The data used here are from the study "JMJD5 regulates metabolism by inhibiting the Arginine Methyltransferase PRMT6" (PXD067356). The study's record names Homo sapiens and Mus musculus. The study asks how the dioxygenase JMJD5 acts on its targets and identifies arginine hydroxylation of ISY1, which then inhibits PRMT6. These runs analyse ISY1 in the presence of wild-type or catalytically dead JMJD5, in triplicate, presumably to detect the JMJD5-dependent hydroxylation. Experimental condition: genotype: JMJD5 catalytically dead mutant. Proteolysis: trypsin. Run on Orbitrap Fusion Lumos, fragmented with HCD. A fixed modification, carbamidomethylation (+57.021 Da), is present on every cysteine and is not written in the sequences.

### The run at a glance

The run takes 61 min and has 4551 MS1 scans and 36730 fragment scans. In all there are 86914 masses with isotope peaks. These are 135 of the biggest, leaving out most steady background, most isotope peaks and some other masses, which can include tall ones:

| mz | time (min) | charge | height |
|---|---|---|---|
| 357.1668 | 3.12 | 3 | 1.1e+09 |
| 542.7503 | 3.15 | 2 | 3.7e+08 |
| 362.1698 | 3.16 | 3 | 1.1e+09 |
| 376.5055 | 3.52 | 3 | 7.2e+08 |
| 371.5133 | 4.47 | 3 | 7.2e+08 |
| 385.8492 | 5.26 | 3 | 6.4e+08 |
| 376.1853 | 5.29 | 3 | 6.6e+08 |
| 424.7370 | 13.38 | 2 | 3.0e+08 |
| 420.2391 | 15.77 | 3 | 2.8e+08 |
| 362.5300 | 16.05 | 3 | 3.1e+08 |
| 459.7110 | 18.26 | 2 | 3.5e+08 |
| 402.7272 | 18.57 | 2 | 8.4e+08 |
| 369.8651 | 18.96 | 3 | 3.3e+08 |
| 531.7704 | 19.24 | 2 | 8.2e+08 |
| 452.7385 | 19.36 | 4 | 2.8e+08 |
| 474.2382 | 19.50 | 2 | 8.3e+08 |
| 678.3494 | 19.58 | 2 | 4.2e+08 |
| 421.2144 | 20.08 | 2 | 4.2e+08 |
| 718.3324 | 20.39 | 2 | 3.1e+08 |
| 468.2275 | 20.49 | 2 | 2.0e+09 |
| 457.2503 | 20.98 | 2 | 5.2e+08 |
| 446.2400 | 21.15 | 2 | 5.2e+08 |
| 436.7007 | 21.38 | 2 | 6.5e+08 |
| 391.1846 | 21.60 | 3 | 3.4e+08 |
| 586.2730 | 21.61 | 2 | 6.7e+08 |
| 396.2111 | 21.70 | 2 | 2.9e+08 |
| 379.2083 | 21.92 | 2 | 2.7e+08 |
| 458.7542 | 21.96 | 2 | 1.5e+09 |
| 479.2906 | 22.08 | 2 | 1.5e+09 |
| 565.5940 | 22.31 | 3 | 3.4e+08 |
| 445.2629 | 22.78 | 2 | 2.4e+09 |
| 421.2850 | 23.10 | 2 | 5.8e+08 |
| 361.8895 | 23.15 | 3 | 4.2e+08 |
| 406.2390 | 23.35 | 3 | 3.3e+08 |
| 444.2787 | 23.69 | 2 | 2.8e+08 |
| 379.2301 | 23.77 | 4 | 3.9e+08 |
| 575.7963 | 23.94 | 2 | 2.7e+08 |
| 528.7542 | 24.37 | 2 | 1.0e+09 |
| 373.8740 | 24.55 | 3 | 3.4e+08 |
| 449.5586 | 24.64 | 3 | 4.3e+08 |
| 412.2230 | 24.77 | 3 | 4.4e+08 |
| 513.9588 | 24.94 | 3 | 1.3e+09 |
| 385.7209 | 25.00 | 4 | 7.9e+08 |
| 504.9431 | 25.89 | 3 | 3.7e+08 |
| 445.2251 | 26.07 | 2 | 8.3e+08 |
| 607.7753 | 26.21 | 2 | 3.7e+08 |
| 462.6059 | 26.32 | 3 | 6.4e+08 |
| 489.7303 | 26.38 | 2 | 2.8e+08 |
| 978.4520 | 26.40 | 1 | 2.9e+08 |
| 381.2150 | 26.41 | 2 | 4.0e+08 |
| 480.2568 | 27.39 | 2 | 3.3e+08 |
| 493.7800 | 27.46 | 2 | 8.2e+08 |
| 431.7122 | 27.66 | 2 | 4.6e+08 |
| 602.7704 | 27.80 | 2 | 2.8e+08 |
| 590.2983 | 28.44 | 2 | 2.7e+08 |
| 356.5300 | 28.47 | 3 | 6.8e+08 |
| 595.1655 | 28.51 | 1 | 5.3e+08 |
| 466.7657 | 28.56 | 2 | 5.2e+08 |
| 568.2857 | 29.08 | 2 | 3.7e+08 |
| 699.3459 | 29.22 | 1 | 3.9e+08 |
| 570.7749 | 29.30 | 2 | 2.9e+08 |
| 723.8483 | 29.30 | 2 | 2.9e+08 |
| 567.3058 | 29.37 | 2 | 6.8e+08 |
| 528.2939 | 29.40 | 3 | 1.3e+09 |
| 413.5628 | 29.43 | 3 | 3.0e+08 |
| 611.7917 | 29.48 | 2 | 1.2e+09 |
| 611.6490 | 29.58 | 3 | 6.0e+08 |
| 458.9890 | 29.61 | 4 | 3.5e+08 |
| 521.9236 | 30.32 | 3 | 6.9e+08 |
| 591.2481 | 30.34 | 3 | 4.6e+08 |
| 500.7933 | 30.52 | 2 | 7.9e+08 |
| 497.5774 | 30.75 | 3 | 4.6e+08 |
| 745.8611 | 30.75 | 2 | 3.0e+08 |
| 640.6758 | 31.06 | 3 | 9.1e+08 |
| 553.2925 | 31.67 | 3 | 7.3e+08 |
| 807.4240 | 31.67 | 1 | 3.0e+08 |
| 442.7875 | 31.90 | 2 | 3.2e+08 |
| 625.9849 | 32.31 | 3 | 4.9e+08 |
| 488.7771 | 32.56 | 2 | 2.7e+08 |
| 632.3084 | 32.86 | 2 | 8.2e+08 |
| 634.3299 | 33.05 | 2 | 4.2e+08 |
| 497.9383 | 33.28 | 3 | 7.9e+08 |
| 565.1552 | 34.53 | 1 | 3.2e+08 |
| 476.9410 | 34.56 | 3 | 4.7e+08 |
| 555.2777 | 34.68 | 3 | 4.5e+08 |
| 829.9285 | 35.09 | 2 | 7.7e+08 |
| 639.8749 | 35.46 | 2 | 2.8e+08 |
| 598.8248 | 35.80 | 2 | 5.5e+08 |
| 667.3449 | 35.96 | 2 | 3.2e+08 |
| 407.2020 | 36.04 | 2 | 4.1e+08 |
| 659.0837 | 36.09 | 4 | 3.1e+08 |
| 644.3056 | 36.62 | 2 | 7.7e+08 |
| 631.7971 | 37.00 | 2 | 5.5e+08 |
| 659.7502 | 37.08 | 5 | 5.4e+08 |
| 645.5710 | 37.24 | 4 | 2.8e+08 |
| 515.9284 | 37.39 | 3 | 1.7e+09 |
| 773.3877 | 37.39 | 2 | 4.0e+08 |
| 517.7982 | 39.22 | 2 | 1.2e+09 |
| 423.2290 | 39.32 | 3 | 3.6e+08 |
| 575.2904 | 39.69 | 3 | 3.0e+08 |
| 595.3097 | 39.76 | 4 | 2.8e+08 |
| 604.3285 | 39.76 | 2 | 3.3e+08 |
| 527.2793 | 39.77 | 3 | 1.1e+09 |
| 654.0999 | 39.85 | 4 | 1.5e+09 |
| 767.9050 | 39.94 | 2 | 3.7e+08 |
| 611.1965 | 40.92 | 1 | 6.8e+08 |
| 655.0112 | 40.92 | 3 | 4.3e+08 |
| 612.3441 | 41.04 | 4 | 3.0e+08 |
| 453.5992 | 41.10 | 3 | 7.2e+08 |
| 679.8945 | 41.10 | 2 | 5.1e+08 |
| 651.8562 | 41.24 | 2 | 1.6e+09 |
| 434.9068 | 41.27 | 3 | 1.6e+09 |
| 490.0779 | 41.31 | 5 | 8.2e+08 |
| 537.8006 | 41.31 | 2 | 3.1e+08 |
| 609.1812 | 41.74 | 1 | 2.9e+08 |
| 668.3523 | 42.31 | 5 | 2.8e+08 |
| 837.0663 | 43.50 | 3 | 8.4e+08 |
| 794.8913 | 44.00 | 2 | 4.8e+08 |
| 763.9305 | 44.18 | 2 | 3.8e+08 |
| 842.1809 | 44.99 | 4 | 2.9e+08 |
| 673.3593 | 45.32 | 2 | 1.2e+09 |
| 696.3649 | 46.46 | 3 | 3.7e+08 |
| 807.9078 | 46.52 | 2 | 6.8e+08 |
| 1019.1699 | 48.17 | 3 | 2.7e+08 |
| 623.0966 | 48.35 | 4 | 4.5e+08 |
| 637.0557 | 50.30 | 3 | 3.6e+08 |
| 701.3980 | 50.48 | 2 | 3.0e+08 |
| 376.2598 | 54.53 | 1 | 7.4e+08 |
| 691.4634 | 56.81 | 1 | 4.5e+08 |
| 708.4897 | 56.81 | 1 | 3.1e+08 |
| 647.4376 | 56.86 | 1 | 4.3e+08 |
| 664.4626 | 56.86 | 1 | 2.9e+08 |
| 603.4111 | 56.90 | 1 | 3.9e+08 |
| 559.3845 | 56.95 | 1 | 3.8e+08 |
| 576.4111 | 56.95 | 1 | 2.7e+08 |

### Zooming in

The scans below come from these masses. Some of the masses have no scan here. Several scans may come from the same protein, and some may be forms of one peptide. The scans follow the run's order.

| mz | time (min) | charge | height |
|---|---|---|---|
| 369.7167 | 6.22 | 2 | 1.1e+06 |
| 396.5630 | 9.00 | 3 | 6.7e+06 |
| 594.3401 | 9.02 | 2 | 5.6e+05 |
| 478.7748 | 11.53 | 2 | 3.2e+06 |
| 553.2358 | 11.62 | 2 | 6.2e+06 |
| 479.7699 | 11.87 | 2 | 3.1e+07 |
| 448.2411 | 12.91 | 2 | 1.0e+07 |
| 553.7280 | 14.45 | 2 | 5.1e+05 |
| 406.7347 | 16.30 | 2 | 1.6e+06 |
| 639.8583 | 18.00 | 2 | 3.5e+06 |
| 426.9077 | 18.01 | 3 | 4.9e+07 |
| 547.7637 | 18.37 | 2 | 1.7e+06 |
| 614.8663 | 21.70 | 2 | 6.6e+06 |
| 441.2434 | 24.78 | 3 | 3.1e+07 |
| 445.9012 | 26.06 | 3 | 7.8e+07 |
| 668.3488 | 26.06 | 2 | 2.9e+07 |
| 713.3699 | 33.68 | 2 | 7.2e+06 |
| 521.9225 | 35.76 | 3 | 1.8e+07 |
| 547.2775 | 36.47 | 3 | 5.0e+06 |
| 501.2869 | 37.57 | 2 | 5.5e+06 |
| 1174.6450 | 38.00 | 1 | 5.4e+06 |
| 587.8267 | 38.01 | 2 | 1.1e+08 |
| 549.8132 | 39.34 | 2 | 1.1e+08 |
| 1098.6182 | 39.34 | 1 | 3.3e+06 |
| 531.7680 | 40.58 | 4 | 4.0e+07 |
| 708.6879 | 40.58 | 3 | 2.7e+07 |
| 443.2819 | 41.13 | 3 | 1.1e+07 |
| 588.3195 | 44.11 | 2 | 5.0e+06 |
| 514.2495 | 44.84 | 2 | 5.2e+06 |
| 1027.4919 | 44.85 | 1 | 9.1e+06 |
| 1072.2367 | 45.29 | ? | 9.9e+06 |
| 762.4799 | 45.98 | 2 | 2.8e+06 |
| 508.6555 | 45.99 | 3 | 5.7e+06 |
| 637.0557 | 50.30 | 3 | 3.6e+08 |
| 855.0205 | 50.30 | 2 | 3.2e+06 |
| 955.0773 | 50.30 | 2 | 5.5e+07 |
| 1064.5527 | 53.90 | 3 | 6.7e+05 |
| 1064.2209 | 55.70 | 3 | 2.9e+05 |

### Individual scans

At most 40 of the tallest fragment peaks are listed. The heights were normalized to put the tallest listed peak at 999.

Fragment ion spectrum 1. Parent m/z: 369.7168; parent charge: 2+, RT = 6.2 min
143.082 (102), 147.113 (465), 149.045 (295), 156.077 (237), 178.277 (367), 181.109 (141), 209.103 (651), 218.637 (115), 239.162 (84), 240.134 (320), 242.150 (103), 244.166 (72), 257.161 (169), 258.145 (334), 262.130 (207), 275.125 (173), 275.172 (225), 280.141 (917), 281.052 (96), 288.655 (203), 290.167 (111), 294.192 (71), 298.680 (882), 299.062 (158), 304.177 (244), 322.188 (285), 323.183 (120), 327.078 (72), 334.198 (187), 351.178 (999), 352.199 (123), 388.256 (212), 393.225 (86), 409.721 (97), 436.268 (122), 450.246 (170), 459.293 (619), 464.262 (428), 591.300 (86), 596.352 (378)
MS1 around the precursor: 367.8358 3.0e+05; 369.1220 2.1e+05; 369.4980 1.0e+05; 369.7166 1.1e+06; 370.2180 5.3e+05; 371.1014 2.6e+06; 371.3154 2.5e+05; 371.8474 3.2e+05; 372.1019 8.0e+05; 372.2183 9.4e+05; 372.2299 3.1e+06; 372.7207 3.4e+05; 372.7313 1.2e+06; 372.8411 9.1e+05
Peak annotations:
b2: 143.082
y1: 147.113
internal-AH-CO: 181.109
internal-AH: 209.103
internal-IQ: 242.150
y2-H2O: 257.161
y2-NH3: 258.145
b3-H2O: 262.130
y2: 275.172
b3: 280.141
y5-NH3 2+: 290.167
y5 2+: 298.680
internal-HAI: 322.188
a4: 323.183
y6 2+: 334.198
b4: 351.178
y3: 388.256
internal-AHAI: 393.225
a5: 436.268
internal-HAIQ: 450.246
y4: 459.293
b5: 464.262
y5: 596.352
Best hit: AAHAIQK [99%]

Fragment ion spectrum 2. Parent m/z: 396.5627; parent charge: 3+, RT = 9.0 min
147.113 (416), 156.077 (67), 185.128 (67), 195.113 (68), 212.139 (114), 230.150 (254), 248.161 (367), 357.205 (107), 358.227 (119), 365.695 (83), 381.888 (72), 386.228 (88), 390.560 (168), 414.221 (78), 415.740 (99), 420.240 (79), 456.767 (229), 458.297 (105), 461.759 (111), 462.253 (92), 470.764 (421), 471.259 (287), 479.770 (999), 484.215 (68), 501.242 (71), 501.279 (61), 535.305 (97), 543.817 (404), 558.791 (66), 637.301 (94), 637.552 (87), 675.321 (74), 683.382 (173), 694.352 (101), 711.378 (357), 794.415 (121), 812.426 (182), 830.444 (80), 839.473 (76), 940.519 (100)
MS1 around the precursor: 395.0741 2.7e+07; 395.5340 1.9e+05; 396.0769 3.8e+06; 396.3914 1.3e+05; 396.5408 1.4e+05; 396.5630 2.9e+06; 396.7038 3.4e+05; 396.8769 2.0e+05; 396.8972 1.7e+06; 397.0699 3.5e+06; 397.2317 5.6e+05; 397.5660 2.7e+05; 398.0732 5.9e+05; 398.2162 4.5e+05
Peak annotations:
y1: 147.113
b2-H2O: 212.139
b2: 230.150
y2: 248.161
y6 2+: 358.227
b6 2+: 365.695
parent-H2O 3+: 390.560
b7 2+: 414.221
y7 2+: 415.740
y4: 458.297
b8-H2O 2+: 461.759
b8-NH3 2+: 462.253
b8 2+: 470.764
y8-NH3 2+: 471.259
y8 2+: 479.770
internal-QDRT: 501.242
y9-NH3 2+: 535.305
y9 2+: 543.817
b8: 940.519
Best hit: TKQDRTPLTK [99%]

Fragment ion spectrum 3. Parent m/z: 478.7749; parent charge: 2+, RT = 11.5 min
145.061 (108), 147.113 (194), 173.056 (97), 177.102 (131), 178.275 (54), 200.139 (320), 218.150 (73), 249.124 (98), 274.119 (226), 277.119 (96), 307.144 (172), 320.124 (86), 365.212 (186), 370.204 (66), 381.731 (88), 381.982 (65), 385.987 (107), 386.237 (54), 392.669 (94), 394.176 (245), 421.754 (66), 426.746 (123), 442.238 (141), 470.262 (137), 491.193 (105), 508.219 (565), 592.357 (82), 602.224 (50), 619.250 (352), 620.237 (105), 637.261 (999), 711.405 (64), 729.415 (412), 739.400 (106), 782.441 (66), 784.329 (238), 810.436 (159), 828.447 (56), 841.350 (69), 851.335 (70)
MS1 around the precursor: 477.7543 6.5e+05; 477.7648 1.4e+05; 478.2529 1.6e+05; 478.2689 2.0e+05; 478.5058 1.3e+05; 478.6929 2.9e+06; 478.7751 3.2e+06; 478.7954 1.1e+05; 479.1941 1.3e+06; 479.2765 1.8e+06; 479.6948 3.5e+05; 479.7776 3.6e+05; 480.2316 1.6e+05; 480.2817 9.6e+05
Peak annotations:
y1: 147.113
a2: 200.139
y2: 218.150
y6 2+: 365.212
b6 2+: 370.204
y7 2+: 421.754
parent-NH3 2+: 470.262
y5: 592.357
a6: 711.405
y6: 729.415
b6: 739.400
a7: 782.441
b7: 810.436
Best hit: NIHRFAAK [99%]

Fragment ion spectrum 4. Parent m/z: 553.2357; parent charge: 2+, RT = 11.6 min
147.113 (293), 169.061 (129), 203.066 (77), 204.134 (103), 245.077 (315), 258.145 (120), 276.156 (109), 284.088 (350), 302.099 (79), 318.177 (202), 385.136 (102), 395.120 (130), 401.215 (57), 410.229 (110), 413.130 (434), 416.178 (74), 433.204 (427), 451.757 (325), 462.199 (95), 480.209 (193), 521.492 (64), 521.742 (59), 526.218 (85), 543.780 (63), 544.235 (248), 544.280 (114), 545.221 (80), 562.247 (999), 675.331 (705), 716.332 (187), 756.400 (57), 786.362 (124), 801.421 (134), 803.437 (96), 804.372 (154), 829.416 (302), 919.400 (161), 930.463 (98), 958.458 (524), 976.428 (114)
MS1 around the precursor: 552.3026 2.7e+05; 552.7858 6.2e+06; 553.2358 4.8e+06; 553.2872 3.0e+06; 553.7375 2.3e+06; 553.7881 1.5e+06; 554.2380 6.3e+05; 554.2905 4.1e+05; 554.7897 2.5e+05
Peak annotations:
y1: 147.113
b2-H2O: 169.061
y2: 204.134
internal-DE: 245.077
b3-H2O: 284.088
b3: 302.099
y3: 318.177
b4-H2O: 413.130
y4-NH3: 416.178
y4: 433.204
b5-H2O: 526.218
y5-NH3: 545.221
y5: 562.247
y6: 675.331
y7-H2O: 786.362
y7: 804.372
y8: 919.400
y9: 976.428
Best hit: EGDELEDNGK [99%]
Probable second peptide in the scan: SDVSRGNLEK/2 at m/z 552.79, with b2 203.066, y2 276.156, b7 716.332, y7 803.437, b8 829.416, b9 958.458

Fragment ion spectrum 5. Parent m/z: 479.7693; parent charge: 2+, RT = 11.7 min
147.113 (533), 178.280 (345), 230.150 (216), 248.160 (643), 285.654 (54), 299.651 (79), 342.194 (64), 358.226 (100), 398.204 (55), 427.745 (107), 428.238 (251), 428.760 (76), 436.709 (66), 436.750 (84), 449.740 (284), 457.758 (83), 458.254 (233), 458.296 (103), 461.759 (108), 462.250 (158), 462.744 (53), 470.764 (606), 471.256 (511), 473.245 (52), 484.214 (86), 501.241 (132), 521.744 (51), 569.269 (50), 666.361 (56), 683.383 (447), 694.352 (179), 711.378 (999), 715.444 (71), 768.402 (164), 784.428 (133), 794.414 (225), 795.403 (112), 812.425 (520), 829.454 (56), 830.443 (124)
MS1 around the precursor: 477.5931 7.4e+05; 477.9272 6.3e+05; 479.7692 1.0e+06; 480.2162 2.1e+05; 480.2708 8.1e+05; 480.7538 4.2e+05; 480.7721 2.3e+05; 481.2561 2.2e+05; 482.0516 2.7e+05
Compared with scan 2, the neutral mass is about 229.14 Da lighter. The peaks in common include scan 2's y1, y2, y4 and y6 2+. Moved by the same mass, divided by the ion's charge: scan 2's b7 2+ to 299.651 (b5 2+ here), b8 to 711.378 (b6 here).
Peak annotations:
y1: 147.113
y2-H2O: 230.150
y2: 248.160
b5 2+: 299.651
y6 2+: 358.226
b7-NH3 2+: 398.204
y4: 458.296
parent-H2O 2+: 470.764
parent-NH3 2+: 471.256
a4: 473.245
b4-NH3: 484.214
b4: 501.241
a6: 683.383
b6-NH3: 694.352
b6: 711.378
y6: 715.444
a7: 784.428
b7-H2O: 794.414
b7-NH3: 795.403
b7: 812.425
Best hit: QDRTPLTK [99%]

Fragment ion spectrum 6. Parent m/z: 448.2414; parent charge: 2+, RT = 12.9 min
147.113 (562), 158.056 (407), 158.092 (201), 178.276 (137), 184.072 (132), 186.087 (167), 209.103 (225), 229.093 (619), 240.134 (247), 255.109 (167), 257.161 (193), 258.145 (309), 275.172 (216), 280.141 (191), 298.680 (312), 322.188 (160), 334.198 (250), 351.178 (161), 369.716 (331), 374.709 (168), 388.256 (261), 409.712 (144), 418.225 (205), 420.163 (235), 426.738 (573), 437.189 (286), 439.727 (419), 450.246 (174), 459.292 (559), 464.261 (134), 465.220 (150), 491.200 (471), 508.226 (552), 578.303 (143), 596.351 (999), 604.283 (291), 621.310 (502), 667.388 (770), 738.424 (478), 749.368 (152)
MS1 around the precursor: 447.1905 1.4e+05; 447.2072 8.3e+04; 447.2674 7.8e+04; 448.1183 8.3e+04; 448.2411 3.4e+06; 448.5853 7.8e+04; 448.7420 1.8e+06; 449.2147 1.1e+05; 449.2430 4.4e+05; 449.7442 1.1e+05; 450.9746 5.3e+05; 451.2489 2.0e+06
Against scan 1, this peptide measures about 157.05 Da heavier. The peaks in common include scan 1's y1, y2, y3, y4, y5, y5 2+ and y6 2+. Moved by the same mass: scan 1's b3 to 437.189 (b4 here), b4 to 508.226 (b5 here), b5 to 621.310 (b6 here).
Peak annotations:
y1: 147.113
b1: 158.056
internal-AH: 209.103
b2: 229.093
y2-H2O: 257.161
y2-NH3: 258.145
y2: 275.172
internal-AAH: 280.141
y5 2+: 298.680
internal-HAI: 322.188
y6 2+: 334.198
internal-AAHA: 351.178
y7 2+: 369.716
y3: 388.256
b4-NH3: 420.163
b4: 437.189
parent-NH3 2+: 439.727
internal-HAIQ: 450.246
y4: 459.292
b5-NH3: 491.200
b5: 508.226
y5: 596.351
b6-NH3: 604.283
b6: 621.310
y6: 667.388
y7: 738.424
b7: 749.368
Best hit: [+43.0058]-NAAHAIQK [90%]

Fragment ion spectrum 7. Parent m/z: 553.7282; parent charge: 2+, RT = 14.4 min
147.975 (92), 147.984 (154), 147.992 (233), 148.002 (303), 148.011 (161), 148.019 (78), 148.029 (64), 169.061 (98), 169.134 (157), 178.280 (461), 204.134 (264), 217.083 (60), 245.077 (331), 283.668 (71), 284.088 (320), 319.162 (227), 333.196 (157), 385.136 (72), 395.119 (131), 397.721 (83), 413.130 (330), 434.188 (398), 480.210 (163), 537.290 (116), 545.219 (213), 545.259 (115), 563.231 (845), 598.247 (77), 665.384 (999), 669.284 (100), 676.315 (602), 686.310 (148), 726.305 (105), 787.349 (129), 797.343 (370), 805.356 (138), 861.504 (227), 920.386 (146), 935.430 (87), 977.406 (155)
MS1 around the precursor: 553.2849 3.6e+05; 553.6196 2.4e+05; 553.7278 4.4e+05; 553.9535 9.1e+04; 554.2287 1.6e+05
Compared with scan 4, this peptide measures about 0.99 Da heavier. Shared peaks include scan 4's y2. Moved by the same mass: scan 4's y3 to 319.162, y4 to 434.188, y5 to 563.231, y6 to 676.315, y7 to 805.356.
Peak annotations:
b2-H2O: 169.061
y2: 204.134
internal-DE-CO: 217.083
internal-DE: 245.077
b3-H2O: 284.088
y3: 319.162
b4-H2O: 413.130
y4: 434.188
parent-NH3 2+: 545.219
y5: 563.231
y6: 676.315
y7-H2O: 787.349
y7: 805.356
y8: 920.386
y9: 977.406
Best hit: EGDELEDN[+0.9840]GK [99%]

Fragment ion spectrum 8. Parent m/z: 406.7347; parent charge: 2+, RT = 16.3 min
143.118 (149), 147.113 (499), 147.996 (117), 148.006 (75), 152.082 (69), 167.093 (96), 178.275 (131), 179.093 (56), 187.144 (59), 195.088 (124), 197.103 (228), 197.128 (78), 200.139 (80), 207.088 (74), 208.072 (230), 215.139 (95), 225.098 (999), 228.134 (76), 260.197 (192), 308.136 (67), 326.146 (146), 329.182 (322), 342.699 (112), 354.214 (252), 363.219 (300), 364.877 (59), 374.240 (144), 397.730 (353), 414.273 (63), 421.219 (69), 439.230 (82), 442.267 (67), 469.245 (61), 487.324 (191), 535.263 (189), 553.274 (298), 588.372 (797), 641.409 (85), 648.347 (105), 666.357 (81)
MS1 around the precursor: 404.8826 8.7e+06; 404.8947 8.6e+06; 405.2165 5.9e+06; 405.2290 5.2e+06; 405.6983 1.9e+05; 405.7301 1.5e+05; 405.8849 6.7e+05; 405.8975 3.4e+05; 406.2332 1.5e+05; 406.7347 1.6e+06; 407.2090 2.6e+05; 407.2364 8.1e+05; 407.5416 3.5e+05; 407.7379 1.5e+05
Peak annotations:
y1: 147.113
internal-TL-CO: 187.144
a2: 197.103
internal-TL-H2O: 197.128
internal-LN-CO: 200.139
b2-H2O: 207.088
internal-TL: 215.139
b2: 225.098
internal-LN: 228.134
y2: 260.197
b3-H2O: 308.136
b3: 326.146
internal-TLN: 329.182
y6-H2O 2+: 354.214
y6 2+: 363.219
y3: 374.240
parent-H2O 2+: 397.730
b4-H2O: 421.219
b4: 439.230
internal-TLNI: 442.267
y4: 487.324
b5-H2O: 535.263
b5: 553.274
y5: 588.372
b6-H2O: 648.347
b6: 666.357
Best hit: SHTLNIK [99%]

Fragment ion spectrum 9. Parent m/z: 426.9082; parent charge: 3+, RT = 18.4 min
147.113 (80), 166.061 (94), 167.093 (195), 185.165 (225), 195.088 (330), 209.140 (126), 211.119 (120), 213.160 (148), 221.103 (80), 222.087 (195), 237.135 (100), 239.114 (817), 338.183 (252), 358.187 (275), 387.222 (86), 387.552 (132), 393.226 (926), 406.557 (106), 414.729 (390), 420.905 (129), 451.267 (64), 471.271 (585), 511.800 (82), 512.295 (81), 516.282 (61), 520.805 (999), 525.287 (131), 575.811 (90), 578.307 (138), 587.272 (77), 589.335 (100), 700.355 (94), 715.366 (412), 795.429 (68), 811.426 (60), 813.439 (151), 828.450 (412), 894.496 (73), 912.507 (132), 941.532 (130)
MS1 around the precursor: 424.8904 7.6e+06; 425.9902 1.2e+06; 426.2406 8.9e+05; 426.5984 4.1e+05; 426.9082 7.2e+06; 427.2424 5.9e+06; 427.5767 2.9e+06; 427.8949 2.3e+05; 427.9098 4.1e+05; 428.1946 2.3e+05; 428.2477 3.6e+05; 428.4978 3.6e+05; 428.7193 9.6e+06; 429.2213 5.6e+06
Peak annotations:
y1: 147.113
internal-VL-CO: 185.165
internal-HV-CO: 209.140
a2: 211.119
internal-VL: 213.160
b2-H2O: 221.103
internal-HV: 237.135
b2: 239.114
b3: 338.183
y6 2+: 358.187
y10 3+: 393.226
y7 2+: 414.729
parent-H2O 3+: 420.905
b4: 451.267
y8 2+: 471.271
y9-H2O 2+: 511.800
y9-NH3 2+: 512.295
y9 2+: 520.805
y5: 578.307
y10 2+: 589.335
y6: 715.366
y7-NH3: 811.426
y7: 828.450
y8: 941.532
Best hit: THVLLHRMSGK [99%]

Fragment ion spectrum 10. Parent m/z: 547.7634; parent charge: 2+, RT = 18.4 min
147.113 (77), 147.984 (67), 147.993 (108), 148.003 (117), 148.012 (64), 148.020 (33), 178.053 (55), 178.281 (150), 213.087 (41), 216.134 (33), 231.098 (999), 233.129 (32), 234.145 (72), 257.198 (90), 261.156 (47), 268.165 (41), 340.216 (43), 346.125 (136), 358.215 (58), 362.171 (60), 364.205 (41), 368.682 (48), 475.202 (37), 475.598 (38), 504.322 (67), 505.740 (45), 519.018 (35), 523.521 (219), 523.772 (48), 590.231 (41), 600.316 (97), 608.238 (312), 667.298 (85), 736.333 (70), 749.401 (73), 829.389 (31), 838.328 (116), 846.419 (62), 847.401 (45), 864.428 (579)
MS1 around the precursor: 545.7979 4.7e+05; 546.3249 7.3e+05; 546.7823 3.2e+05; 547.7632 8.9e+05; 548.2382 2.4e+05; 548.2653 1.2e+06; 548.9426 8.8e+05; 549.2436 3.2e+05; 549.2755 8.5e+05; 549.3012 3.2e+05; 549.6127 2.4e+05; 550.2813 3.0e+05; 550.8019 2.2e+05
Peak annotations:
y2-H2O: 213.087
y2: 231.098
b2: 257.198
y3: 346.125
internal-PYT: 362.171
y8-NH3 2+: 475.202
internal-PYTMD: 608.238
b6: 749.401
y7: 838.328
b7-H2O: 846.419
b7-NH3: 847.401
b7: 864.428
Best hit: KKPYTMDPD [55%]

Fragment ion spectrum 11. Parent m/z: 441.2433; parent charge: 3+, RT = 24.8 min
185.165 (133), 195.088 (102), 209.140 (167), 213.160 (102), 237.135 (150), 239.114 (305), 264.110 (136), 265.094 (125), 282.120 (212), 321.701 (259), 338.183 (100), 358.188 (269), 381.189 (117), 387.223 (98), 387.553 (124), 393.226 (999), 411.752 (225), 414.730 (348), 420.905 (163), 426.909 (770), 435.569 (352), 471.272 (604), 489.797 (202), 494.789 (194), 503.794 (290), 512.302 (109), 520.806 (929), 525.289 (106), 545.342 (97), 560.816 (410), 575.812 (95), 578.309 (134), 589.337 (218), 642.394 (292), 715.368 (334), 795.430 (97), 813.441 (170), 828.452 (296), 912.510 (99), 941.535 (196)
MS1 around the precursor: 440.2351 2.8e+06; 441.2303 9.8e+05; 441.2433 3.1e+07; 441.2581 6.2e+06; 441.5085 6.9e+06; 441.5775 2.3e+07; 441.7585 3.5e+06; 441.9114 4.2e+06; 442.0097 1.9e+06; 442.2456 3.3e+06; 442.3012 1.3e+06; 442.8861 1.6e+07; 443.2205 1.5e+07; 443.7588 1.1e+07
Relative to scan 9, the neutral mass is about 43.01 Da heavier. Recurring here: scan 9's y6 2+, y7, y7 2+, y8, y8 2+, y9 2+, y10 2+ and y10 3+. Moved by the same mass: scan 9's b2 to 282.120, b3 to 381.189.
Peak annotations:
internal-VL-CO: 185.165
internal-HV-CO: 209.140
internal-VL: 213.160
internal-HV: 237.135
b2-H2O: 264.110
b2: 282.120
y6 2+: 358.188
b3: 381.189
y10 3+: 393.226
y7 2+: 414.730
parent-NH3 3+: 435.569
y8 2+: 471.272
y9 2+: 520.806
y5: 578.309
y10 2+: 589.337
y6: 715.368
y7: 828.452
y8: 941.535
Best hit: [+43.0058]-THVLLHRMSGK [80%]

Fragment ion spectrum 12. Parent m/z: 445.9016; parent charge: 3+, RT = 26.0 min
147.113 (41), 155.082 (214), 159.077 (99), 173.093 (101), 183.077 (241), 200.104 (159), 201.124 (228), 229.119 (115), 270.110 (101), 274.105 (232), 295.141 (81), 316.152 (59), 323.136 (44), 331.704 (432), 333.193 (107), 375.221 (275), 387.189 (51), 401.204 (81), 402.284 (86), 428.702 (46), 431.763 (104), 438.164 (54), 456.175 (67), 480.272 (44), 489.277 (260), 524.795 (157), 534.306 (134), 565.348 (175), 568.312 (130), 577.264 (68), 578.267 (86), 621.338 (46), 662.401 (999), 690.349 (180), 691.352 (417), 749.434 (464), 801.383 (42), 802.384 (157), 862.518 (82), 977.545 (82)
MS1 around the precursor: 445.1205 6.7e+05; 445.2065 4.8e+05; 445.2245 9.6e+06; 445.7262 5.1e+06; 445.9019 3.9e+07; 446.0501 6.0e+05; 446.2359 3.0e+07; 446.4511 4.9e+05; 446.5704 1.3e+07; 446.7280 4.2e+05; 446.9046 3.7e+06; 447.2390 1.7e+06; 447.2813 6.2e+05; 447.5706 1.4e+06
Peak annotations:
y1: 147.113
internal-AS: 159.077
a2: 173.093
b2-H2O: 183.077
internal-LS: 201.124
internal-DL: 229.119
b3-H2O: 270.110
internal-SAD: 274.105
internal-DLS: 316.152
y5 2+: 331.704
y6 2+: 375.221
internal-SADL: 387.189
y3: 402.284
y7 2+: 431.763
b5-H2O: 456.175
y8-H2O 2+: 480.272
y8 2+: 489.277
y9 2+: 524.795
y4: 565.348
y10 2+: 568.312
y5: 662.401
y6: 749.434
y7: 862.518
y8: 977.545
Best hit: EASADLSPYVRK [99%]

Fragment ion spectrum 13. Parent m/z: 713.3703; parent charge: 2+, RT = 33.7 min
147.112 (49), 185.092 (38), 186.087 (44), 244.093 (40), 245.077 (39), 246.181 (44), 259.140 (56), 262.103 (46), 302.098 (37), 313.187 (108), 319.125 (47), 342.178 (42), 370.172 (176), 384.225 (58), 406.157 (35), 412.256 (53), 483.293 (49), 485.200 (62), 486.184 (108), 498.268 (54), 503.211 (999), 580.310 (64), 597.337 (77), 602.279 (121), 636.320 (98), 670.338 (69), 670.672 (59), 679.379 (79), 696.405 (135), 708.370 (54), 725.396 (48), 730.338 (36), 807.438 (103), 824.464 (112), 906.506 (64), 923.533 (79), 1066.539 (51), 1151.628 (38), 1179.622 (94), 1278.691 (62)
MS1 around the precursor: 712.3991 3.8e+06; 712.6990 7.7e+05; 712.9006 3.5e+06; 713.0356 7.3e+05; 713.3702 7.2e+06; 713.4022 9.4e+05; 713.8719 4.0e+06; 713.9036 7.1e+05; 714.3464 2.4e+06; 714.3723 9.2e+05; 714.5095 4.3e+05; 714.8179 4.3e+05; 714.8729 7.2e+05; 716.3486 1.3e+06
Peak annotations:
internal-PS: 185.092
internal-AN: 186.087
y2-H2O: 244.093
y2-NH3: 245.077
y2: 262.103
y3-NH3: 302.098
b3: 313.187
y3: 319.125
internal-ANVG: 342.178
internal-PSGQ: 370.172
internal-VNVA: 384.225
y4: 406.157
b4: 412.256
b5: 483.293
y5-H2O: 485.200
y5-NH3: 486.184
y5: 503.211
b6-NH3: 580.310
b6: 597.337
y6: 602.279
b7-NH3: 679.379
b7: 696.405
y8: 730.338
b9-NH3: 807.438
b9: 824.464
b10-NH3: 906.506
b10: 923.533
Best hit: VVNVANVGAVPSGQD [99%]

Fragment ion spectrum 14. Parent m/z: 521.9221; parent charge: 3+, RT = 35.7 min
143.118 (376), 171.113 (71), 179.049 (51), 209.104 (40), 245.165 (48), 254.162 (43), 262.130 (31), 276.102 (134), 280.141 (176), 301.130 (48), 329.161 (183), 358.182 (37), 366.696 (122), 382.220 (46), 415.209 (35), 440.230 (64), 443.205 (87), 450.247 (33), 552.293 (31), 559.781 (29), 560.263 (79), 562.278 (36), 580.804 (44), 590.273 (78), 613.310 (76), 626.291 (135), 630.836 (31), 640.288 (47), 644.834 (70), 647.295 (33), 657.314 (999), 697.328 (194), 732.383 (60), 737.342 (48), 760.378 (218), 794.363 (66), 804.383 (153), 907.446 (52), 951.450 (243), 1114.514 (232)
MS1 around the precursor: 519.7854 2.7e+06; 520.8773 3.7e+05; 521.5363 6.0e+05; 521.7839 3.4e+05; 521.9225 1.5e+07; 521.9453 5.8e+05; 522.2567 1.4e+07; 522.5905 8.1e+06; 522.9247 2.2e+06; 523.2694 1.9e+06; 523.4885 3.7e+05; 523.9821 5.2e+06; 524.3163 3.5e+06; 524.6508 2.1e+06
Peak annotations:
a2: 143.118
b2: 171.113
y1: 179.049
internal-AH: 209.104
internal-PR: 254.162
y2: 276.102
internal-AAH: 280.141
internal-HY: 301.130
y5 2+: 329.161
internal-PRQ: 382.220
internal-AAHY: 443.205
b5: 450.247
y4: 560.263
b10 2+: 580.804
b6: 613.310
y9 2+: 626.291
y5-NH3: 640.288
b11 2+: 644.834
y5: 657.314
y11 2+: 697.328
a7: 732.383
b7: 760.378
y6: 804.383
b8: 907.446
y7: 951.450
y8: 1114.514
Best hit: GLAAHYFFPRQPC [99%]

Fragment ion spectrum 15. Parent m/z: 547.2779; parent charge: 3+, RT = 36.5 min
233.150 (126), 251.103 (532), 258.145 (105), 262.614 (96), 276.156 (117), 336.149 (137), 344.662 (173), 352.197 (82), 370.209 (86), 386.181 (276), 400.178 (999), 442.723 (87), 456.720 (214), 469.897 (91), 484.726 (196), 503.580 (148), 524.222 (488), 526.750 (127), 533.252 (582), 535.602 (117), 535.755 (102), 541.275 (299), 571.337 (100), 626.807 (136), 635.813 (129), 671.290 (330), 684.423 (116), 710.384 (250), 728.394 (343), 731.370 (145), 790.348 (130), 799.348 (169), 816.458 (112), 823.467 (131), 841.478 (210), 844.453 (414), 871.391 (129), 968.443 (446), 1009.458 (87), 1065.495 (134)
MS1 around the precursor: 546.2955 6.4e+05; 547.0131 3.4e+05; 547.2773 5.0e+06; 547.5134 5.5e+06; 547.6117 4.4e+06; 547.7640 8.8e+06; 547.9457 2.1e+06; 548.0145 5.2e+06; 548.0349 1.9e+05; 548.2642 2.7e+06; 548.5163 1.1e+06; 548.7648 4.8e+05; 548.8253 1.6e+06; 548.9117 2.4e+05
Peak annotations:
y2: 233.150
b4 2+: 262.614
b5 2+: 336.149
y3-H2O: 352.197
y3: 370.209
b6 2+: 400.178
b7 2+: 456.720
b4: 524.222
b9-H2O 2+: 526.750
b9 2+: 535.755
parent-H2O 3+: 541.275
b11-H2O 2+: 626.807
b11 2+: 635.813
b5: 671.290
y7-H2O: 710.384
y7: 728.394
b6: 799.348
y8-H2O: 823.467
y8: 841.478
Best hit: DRDHFQLGTLSHTL [99%]

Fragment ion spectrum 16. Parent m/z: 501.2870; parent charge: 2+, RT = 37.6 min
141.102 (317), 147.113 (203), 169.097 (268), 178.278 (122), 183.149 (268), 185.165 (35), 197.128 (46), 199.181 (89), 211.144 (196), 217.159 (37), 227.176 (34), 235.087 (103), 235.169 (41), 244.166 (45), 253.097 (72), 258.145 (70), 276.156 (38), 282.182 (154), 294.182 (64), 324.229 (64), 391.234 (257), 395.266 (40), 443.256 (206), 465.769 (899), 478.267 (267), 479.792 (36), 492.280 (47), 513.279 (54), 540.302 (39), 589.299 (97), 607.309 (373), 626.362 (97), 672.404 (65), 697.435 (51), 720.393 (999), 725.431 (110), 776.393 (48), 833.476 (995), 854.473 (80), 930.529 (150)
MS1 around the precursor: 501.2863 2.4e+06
Peak annotations:
a2: 141.102
y1: 147.113
b2: 169.097
internal-PL-CO: 183.149
internal-LL-CO: 199.181
internal-PL: 211.144
internal-LL: 227.176
b3: 282.182
y2: 294.182
internal-PLL: 324.229
y3: 391.234
b4: 395.266
y8 2+: 465.769
y4: 478.267
parent-H2O 2+: 492.280
internal-PLLES: 540.302
y5-H2O: 589.299
y5: 607.309
y6: 720.393
y7: 833.476
y8: 930.529
Best hit: APLLESPFK [99%]

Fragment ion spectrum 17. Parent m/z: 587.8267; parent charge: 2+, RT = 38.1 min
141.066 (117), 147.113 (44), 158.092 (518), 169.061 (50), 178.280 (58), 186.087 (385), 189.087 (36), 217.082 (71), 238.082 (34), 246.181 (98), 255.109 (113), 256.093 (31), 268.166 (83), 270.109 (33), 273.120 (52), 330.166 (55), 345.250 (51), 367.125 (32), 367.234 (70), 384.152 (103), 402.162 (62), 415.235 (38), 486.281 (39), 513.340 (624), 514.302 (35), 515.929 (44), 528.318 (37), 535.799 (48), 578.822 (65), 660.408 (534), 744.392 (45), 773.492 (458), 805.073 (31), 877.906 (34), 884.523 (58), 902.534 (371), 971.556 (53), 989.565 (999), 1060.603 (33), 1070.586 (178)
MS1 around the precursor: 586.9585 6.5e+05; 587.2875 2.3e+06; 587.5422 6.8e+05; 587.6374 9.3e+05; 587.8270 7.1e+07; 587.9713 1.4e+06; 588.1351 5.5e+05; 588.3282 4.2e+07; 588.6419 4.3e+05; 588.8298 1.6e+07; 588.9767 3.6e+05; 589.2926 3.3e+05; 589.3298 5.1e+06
Peak annotations:
y1: 147.113
a2: 158.092
b2-NH3: 169.061
b2: 186.087
internal-SE-CO: 189.087
internal-SE: 217.082
y2: 246.181
b3-H2O: 255.109
b3-NH3: 256.093
internal-PAV: 268.166
b3: 273.120
internal-SEL: 330.166
y3: 345.250
internal-PAVV: 367.234
b4-H2O: 384.152
b4: 402.162
internal-FPAV: 415.235
y9-H2O 2+: 486.281
y5: 513.340
parent-H2O 2+: 578.822
y6: 660.408
y7: 773.492
y8-H2O: 884.523
y8: 902.534
y9-H2O: 971.556
y9: 989.565
y10: 1060.603
Best hit: NASELFPAVVK [99%]

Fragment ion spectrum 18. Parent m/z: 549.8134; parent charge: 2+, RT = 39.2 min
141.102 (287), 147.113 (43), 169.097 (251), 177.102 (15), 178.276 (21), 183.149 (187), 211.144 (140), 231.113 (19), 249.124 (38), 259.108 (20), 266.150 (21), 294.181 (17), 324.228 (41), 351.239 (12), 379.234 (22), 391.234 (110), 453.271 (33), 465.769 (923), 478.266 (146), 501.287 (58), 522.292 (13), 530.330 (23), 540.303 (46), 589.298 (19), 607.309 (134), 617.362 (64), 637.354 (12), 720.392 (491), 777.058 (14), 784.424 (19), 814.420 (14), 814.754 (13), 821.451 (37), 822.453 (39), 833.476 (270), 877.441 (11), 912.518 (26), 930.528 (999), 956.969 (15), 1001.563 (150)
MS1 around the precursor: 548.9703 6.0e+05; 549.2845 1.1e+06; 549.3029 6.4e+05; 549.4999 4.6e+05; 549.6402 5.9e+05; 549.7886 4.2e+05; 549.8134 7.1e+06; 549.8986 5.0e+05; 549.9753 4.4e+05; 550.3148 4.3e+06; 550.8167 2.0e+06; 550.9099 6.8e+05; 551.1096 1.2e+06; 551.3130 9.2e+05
Compared with scan 16, the neutral mass is about 97.05 Da heavier. Recurring here: scan 16's y2, y3, y4, y5, y6, y7, y8 and y8 2+. Moved by the same mass: scan 16's b2 to 266.150 (b3 here), b3 to 379.234 (b4 here).
Peak annotations:
a2: 141.102
y1: 147.113
b2: 169.097
internal-PL-CO: 183.149
internal-PL: 211.144
b3: 266.150
y2: 294.181
internal-PLL: 324.228
a4: 351.239
b4: 379.234
y3: 391.234
internal-PLLE: 453.271
y8 2+: 465.769
y4: 478.266
y9 2+: 501.287
internal-PLLES: 540.303
y5-H2O: 589.298
y5: 607.309
internal-PLLESP: 637.354
y6: 720.392
y7: 833.476
y8-H2O: 912.518
y8: 930.528
y9: 1001.563
Best hit: PAPLLESPFK [99%]

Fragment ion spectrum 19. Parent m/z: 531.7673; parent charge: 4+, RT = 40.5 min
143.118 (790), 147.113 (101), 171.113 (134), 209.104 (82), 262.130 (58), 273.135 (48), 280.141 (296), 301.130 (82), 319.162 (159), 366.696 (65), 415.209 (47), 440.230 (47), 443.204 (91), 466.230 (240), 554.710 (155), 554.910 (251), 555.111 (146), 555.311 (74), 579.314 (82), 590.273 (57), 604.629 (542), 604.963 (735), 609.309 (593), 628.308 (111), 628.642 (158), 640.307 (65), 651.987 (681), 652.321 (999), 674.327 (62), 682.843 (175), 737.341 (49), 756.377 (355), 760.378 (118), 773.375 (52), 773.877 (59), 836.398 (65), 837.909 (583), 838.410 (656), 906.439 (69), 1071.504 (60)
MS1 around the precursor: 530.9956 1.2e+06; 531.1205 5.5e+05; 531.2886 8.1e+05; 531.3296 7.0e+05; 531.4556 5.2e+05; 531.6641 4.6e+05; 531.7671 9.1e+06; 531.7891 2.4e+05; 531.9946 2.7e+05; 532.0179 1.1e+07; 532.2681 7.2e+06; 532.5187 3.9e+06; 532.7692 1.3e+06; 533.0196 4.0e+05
Relative to scan 14, the neutral mass is about 560.30 Da heavier. Shared peaks include scan 14's b2 and b7. Shifted by that mass, divided by the ion's charge: scan 14's y2 to 836.398 (y7 here), y5 2+ to 609.309 (y10 2+ here), y9 2+ to 906.439 (y14 2+ here).
Peak annotations:
a2: 143.118
y1: 147.113
b2: 171.113
internal-AH: 209.104
internal-HY-CO: 273.135
internal-AAH: 280.141
internal-HY: 301.130
y3: 319.162
internal-AAHY: 443.204
y4: 466.230
y5: 579.314
y14 3+: 604.629
y14 3+ M+1: 604.963
y10 2+: 609.309
y15 3+: 628.308
y15 3+ M+1: 628.642
y16 3+: 651.987
y16 3+ M+1: 652.321
y11-NH3 2+: 674.327
y11 2+: 682.843
y12 2+: 756.377
b7: 760.378
b13 2+: 773.375
b13 2+ M+1: 773.877
y7: 836.398
y13 2+: 837.909
y13 2+ M+1: 838.410
y14 2+: 906.439
Best hit: GLAAHYFFPRQPCIFGDK [99%]

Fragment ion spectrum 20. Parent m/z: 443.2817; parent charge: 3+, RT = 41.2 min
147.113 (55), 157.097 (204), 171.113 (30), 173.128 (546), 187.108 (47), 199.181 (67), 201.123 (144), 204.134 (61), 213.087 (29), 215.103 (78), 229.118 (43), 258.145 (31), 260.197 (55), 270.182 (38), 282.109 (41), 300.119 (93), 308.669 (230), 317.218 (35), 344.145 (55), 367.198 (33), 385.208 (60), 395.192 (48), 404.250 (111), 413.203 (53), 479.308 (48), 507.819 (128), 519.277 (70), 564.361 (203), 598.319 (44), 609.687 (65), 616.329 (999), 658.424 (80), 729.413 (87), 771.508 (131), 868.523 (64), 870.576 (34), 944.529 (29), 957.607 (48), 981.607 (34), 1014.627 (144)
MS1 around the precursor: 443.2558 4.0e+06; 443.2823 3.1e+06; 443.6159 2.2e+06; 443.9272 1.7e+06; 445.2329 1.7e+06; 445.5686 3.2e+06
Peak annotations:
y1: 147.113
a2: 173.128
b2: 201.123
internal-IGS: 258.145
y2: 260.197
internal-VIG: 270.182
y8 2+: 479.308
y9 2+: 507.819
y10 2+: 564.361
y5: 658.424
y6: 771.508
y7: 870.576
y8: 957.607
y9: 1014.627
Best hit: TVIGSVLLRELK [99%]

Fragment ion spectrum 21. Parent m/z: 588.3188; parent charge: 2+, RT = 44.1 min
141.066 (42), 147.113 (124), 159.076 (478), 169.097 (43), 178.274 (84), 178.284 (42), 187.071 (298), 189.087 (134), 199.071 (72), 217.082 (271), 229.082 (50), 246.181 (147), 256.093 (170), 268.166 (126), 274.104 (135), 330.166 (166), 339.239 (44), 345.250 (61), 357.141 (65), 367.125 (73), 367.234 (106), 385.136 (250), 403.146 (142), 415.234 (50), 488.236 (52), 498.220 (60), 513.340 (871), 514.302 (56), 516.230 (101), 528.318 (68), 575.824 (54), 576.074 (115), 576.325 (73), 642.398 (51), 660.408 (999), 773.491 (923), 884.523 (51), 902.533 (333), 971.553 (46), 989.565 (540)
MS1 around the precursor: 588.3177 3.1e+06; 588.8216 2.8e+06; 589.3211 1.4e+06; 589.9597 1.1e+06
Relative to scan 17, this peptide measures about 0.98 Da heavier. The peaks in common include scan 17's y1, y2, y3, y5, y6, y7, y8 and y9. Moved by the same mass: that scan's b2 to 187.071, b3 to 274.104, b4 to 403.146.
Peak annotations:
y1: 147.113
a2: 159.076
internal-PA: 169.097
b2: 187.071
internal-SE-CO: 189.087
internal-SE-H2O: 199.071
internal-SE: 217.082
y2: 246.181
b3-H2O: 256.093
internal-PAV: 268.166
b3: 274.104
internal-SEL: 330.166
y3: 345.250
internal-PAVV: 367.234
b4-H2O: 385.136
b4: 403.146
internal-FPAV: 415.234
a5: 488.236
b5-H2O: 498.220
y5: 513.340
b5: 516.230
y6: 660.408
y7: 773.491
y8-H2O: 884.523
y8: 902.533
y9-H2O: 971.553
y9: 989.565
Best hit: N[+0.9840]ASELFPAVVK [98%]

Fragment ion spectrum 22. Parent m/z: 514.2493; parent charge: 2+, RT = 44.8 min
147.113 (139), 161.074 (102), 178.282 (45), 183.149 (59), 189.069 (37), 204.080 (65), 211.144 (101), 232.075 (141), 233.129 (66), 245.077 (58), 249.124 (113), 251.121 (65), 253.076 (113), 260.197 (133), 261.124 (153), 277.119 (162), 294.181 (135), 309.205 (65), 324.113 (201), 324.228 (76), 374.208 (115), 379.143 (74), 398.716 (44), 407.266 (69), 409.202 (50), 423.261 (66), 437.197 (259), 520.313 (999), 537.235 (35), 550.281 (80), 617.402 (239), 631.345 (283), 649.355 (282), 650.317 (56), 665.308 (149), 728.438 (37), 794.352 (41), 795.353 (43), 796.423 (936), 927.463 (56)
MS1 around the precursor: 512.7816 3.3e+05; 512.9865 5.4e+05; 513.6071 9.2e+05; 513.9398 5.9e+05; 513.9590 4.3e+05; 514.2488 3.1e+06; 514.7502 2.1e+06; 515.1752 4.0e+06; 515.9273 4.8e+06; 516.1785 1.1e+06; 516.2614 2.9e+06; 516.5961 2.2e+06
Peak annotations:
y1: 147.113
a2: 204.080
b2: 232.075
internal-PY-CO: 233.129
internal-FE-CO: 249.124
y2: 260.197
internal-PY: 261.124
internal-FE: 277.119
internal-PYL: 374.208
b3: 379.143
y6 2+: 398.716
y3: 423.261
y4: 520.313
internal-FEPY: 537.235
y5-H2O: 631.345
y5: 649.355
y6: 796.423
y7: 927.463
Best hit: [+43.0058]-GMFEPYLK [85%]

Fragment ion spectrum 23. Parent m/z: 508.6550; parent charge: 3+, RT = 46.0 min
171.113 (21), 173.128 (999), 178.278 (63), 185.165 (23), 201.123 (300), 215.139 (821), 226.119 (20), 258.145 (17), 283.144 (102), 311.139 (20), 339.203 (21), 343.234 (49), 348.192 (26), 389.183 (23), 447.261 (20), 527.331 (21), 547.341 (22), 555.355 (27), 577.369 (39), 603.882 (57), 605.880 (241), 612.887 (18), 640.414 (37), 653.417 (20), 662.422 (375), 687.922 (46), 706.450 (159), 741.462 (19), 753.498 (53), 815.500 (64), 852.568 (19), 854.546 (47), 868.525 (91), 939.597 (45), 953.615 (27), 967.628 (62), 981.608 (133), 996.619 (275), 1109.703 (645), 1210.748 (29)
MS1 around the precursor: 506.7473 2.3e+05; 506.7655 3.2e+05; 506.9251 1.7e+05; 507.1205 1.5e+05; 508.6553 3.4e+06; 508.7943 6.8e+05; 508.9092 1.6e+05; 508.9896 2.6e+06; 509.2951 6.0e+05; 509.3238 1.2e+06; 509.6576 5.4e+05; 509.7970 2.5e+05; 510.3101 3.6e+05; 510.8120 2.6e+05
Relative to scan 20, the neutral mass is about 196.12 Da heavier. Recurring here: that scan's b2. Shifted by that mass, divided by the ion's charge: that scan's y1 to 343.234 (y3 here), y5 to 854.546 (y7 here), y6 to 967.628 (y8 here), y8 2+ to 577.369 (y10 2+ here), y9 to 1210.748 (y11 here).
Peak annotations:
internal-IG: 171.113
a2: 173.128
b2: 201.123
y2: 215.139
internal-IGS: 258.145
y3: 343.234
internal-RELK: 527.331
y10 2+: 577.369
y11 2+: 605.880
y12-H2O 2+: 653.417
y12 2+: 662.422
y6: 741.462
y7: 854.546
b9: 939.597
y8: 967.628
y11: 1210.748
Best hit: TVIGSVLLRELKPV [99%]

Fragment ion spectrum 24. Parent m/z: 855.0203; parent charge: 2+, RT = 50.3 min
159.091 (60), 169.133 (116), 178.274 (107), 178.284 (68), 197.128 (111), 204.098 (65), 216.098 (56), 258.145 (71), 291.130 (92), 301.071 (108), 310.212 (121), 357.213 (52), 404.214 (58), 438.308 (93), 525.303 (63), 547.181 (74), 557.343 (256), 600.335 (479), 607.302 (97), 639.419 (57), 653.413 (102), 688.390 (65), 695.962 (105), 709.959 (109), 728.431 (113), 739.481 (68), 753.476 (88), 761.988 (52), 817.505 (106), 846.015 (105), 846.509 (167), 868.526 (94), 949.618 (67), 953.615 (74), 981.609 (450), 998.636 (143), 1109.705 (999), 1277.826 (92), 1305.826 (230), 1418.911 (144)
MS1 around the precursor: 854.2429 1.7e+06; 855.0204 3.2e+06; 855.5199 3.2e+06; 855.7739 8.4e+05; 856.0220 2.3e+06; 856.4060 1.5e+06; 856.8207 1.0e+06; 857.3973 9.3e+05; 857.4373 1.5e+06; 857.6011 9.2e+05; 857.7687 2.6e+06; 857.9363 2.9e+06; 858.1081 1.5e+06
Peak annotations:
internal-PV-CO: 169.133
internal-PV: 197.128
y2: 204.098
internal-SQ: 216.098
b3: 258.145
y3: 291.130
internal-PVL: 310.212
b4: 357.213
y4: 404.214
internal-LKPV: 438.308
internal-PVLSQ: 525.303
y6: 600.335
b12 2+: 653.413
b13 2+: 709.959
y7: 728.431
b7: 739.481
b14 2+: 753.476
b15 2+: 817.505
parent-H2O 2+: 846.015
parent-NH3 2+: 846.509
b8: 868.526
a9: 953.615
b9: 981.609
b10: 1109.705
a12: 1277.826
b12: 1305.826
b13: 1418.911
Best hit: IGSVLLRELKPVLSQG [99%]

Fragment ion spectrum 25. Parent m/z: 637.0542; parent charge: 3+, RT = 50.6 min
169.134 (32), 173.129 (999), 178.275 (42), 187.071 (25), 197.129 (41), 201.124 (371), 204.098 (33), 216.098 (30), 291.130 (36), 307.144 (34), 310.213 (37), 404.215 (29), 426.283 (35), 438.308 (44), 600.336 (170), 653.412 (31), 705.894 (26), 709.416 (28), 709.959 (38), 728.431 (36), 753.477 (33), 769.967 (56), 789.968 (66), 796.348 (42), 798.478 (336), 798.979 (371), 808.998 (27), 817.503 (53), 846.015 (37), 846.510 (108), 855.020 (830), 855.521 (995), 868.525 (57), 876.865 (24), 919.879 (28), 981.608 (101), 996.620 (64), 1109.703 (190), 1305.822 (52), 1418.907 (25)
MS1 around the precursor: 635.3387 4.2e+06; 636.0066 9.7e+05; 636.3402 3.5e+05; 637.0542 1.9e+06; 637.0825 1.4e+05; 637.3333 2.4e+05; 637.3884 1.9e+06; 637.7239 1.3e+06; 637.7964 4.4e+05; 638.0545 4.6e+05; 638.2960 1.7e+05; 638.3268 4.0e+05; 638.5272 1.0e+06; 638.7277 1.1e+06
Relative to scan 24, this peptide measures about 200.11 Da heavier. The two peak together, so the shorter may have broken off the longer in the ion source. Shared peaks include that scan's y2, y3, y4, y6 and y7. Shifted by that mass, divided by the ion's charge: that scan's b12 2+ to 753.477 (b14 2+ here).
Peak annotations:
internal-PV-CO: 169.134
a2: 173.129
y2-NH3: 187.071
internal-PV: 197.129
b2: 201.124
y2: 204.098
internal-SQ: 216.098
y3: 291.130
internal-PVL: 310.213
y4: 404.215
internal-LKPV: 438.308
y6: 600.336
y7: 728.431
b14 2+: 753.477
y14 2+: 769.967
y15-NH3 2+: 789.968
y15 2+: 798.478
y15 2+ M+1: 798.979
y16-H2O 2+: 846.015
y16-NH3 2+: 846.510
y16 2+: 855.020
y16 2+ M+1: 855.521
Best hit: TVIGSVLLRELKPVLSQG [90%]

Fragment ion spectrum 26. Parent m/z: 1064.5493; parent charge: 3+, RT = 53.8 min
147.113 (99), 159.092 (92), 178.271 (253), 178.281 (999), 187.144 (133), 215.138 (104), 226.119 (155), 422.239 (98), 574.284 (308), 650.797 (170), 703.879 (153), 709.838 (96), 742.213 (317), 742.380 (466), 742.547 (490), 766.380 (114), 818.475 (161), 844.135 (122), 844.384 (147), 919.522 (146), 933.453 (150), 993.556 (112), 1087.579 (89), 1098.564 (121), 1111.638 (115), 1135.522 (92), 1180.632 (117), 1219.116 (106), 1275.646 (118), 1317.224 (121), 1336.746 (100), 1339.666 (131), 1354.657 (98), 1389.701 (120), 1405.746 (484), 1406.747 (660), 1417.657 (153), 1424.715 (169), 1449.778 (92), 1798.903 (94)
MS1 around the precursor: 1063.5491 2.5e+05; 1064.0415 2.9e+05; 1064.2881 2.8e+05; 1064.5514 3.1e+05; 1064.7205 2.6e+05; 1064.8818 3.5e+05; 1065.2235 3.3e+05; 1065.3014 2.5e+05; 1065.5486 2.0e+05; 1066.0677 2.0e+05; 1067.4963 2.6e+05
Peak annotations:
y1: 147.113
y3: 422.239
y7: 818.475
y8: 919.522
y10: 1180.632
b14: 1417.657
Best hit: EQGVLTGMNETSAVIIAAPQ[+0.9840]NFTPSVIFQK [50%]; or EQGVLTGMN[+0.9840]ETSAVIIAAPQNFTPSVIFQK [20%]; or EQGVLTGMNETSAVIIAAPQN[+0.9840]FTPSVIFQK [10%]; or EQGVLTGMNETSAVIIAAPQNFTPSVIFQK via the M+1 peak [5%]

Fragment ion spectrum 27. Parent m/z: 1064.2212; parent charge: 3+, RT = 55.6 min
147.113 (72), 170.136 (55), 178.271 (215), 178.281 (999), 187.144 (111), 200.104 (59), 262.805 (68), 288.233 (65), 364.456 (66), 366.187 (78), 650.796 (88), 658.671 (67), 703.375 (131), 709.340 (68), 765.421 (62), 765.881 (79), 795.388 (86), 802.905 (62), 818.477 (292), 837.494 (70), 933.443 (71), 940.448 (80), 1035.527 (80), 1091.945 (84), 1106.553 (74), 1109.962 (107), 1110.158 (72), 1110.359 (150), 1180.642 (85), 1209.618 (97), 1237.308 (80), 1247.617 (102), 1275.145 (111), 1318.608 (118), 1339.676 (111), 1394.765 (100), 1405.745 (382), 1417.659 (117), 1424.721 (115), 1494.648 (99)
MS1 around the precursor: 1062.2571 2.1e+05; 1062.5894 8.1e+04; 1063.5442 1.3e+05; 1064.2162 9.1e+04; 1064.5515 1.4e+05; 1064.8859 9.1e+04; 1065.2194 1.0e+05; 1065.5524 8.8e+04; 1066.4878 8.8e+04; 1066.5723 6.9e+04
Peak annotations:
y1: 147.113
y12 2+: 703.375
y14-H2O 2+: 765.421
y7: 818.477
y10: 1180.642
b13: 1318.608
y12: 1405.745
b14: 1417.659
Best hit: EQGVLTGMNETSAVIIAAPQNFTPSVIFQK [60%]

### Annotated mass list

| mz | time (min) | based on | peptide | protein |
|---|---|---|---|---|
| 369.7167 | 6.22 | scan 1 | AAHAIQK | AP3B1 |
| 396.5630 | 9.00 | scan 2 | TKQDRTPLTK | AP3B1 |
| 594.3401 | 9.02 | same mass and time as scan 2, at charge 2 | TKQDRTPLTK | AP3B1 |
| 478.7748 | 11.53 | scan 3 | NIHRFAAK | AP3B1 |
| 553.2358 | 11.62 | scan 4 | EGDELEDNGK | AP3B1 |
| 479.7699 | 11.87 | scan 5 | QDRTPLTK | AP3B1 |
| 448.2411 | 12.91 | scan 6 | [+43.0058]-NAAHAIQK | AP3B1 |
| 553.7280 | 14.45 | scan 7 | EGDELEDN[+0.9840]GK | AP3B1 |
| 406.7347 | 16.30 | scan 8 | SHTLNIK | AP3B1 |
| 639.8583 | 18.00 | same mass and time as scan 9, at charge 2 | THVLLHRMSGK | AP3B1 |
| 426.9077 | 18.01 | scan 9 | THVLLHRMSGK | AP3B1 |
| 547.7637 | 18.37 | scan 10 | KKPYTMDPD (uncertain) | AP3B1, if the peptide is right |
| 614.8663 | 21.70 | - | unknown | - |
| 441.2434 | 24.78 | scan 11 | [+43.0058]-THVLLHRMSGK (uncertain) | AP3B1, if the peptide is right |
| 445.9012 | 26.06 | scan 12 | EASADLSPYVRK | AP3B1 |
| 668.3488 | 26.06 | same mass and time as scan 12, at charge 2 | EASADLSPYVRK | AP3B1 |
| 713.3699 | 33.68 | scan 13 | VVNVANVGAVPSGQD | AP3B1 |
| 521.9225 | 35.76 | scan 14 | GLAAHYFFPRQPC | AP3B1 |
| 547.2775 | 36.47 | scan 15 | DRDHFQLGTLSHTL | AP3B1 |
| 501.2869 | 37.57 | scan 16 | APLLESPFK | AP3B1 |
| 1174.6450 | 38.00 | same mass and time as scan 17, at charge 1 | NASELFPAVVK | AP3B1 |
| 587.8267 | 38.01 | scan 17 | NASELFPAVVK | AP3B1 |
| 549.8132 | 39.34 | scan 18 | PAPLLESPFK | AP3B1 |
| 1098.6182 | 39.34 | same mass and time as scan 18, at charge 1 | PAPLLESPFK | AP3B1 |
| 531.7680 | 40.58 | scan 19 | GLAAHYFFPRQPCIFGDK | AP3B1 |
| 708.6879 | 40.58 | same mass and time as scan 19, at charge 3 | GLAAHYFFPRQPCIFGDK | AP3B1 |
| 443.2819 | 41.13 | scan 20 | TVIGSVLLRELK | AP3B1 |
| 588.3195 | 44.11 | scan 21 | N[+0.9840]ASELFPAVVK | AP3B1 |
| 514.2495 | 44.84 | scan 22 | [+43.0058]-GMFEPYLK | AP3B1 (or a close relative) |
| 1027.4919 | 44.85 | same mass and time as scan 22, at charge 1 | [+43.0058]-GMFEPYLK | AP3B1 (or a close relative) |
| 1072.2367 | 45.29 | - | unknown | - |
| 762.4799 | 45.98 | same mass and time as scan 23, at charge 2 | TVIGSVLLRELKPV | AP3B1 |
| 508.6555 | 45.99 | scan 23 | TVIGSVLLRELKPV | AP3B1 |
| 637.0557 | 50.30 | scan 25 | TVIGSVLLRELKPVLSQG | AP3B1 |
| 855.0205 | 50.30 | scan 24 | IGSVLLRELKPVLSQG | AP3B1 |
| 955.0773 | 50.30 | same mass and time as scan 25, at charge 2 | TVIGSVLLRELKPVLSQG | AP3B1 |
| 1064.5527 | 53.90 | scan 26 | EQGVLTGMNETSAVIIAAPQ[+0.9840]NFTPSVIFQK (only a guess) | AP3B1, if the peptide is right |
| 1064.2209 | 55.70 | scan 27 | EQGVLTGMNETSAVIIAAPQNFTPSVIFQK (uncertain) | AP3B1, if the peptide is right |

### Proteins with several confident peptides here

- Scans 1, 2, 3, 4, 5, 6, 7, 8, 9, 12, 13, 14, 15, 16, 17, 18, 19, 20, 21, 22, 23, 24 and 25: 21 peptides of AP-3 complex subunit beta-1 (AP3B1, O00203). These scans cover residues 75-85, 157-176, 262-271, 366-373, 603-629, 805-814, 870-898, 1026-1048 and 1077-1094 of its 1094 residues. 1 of the peptides could also come from a close relative. Scans 10, 11, 26 and 27 may belong here too.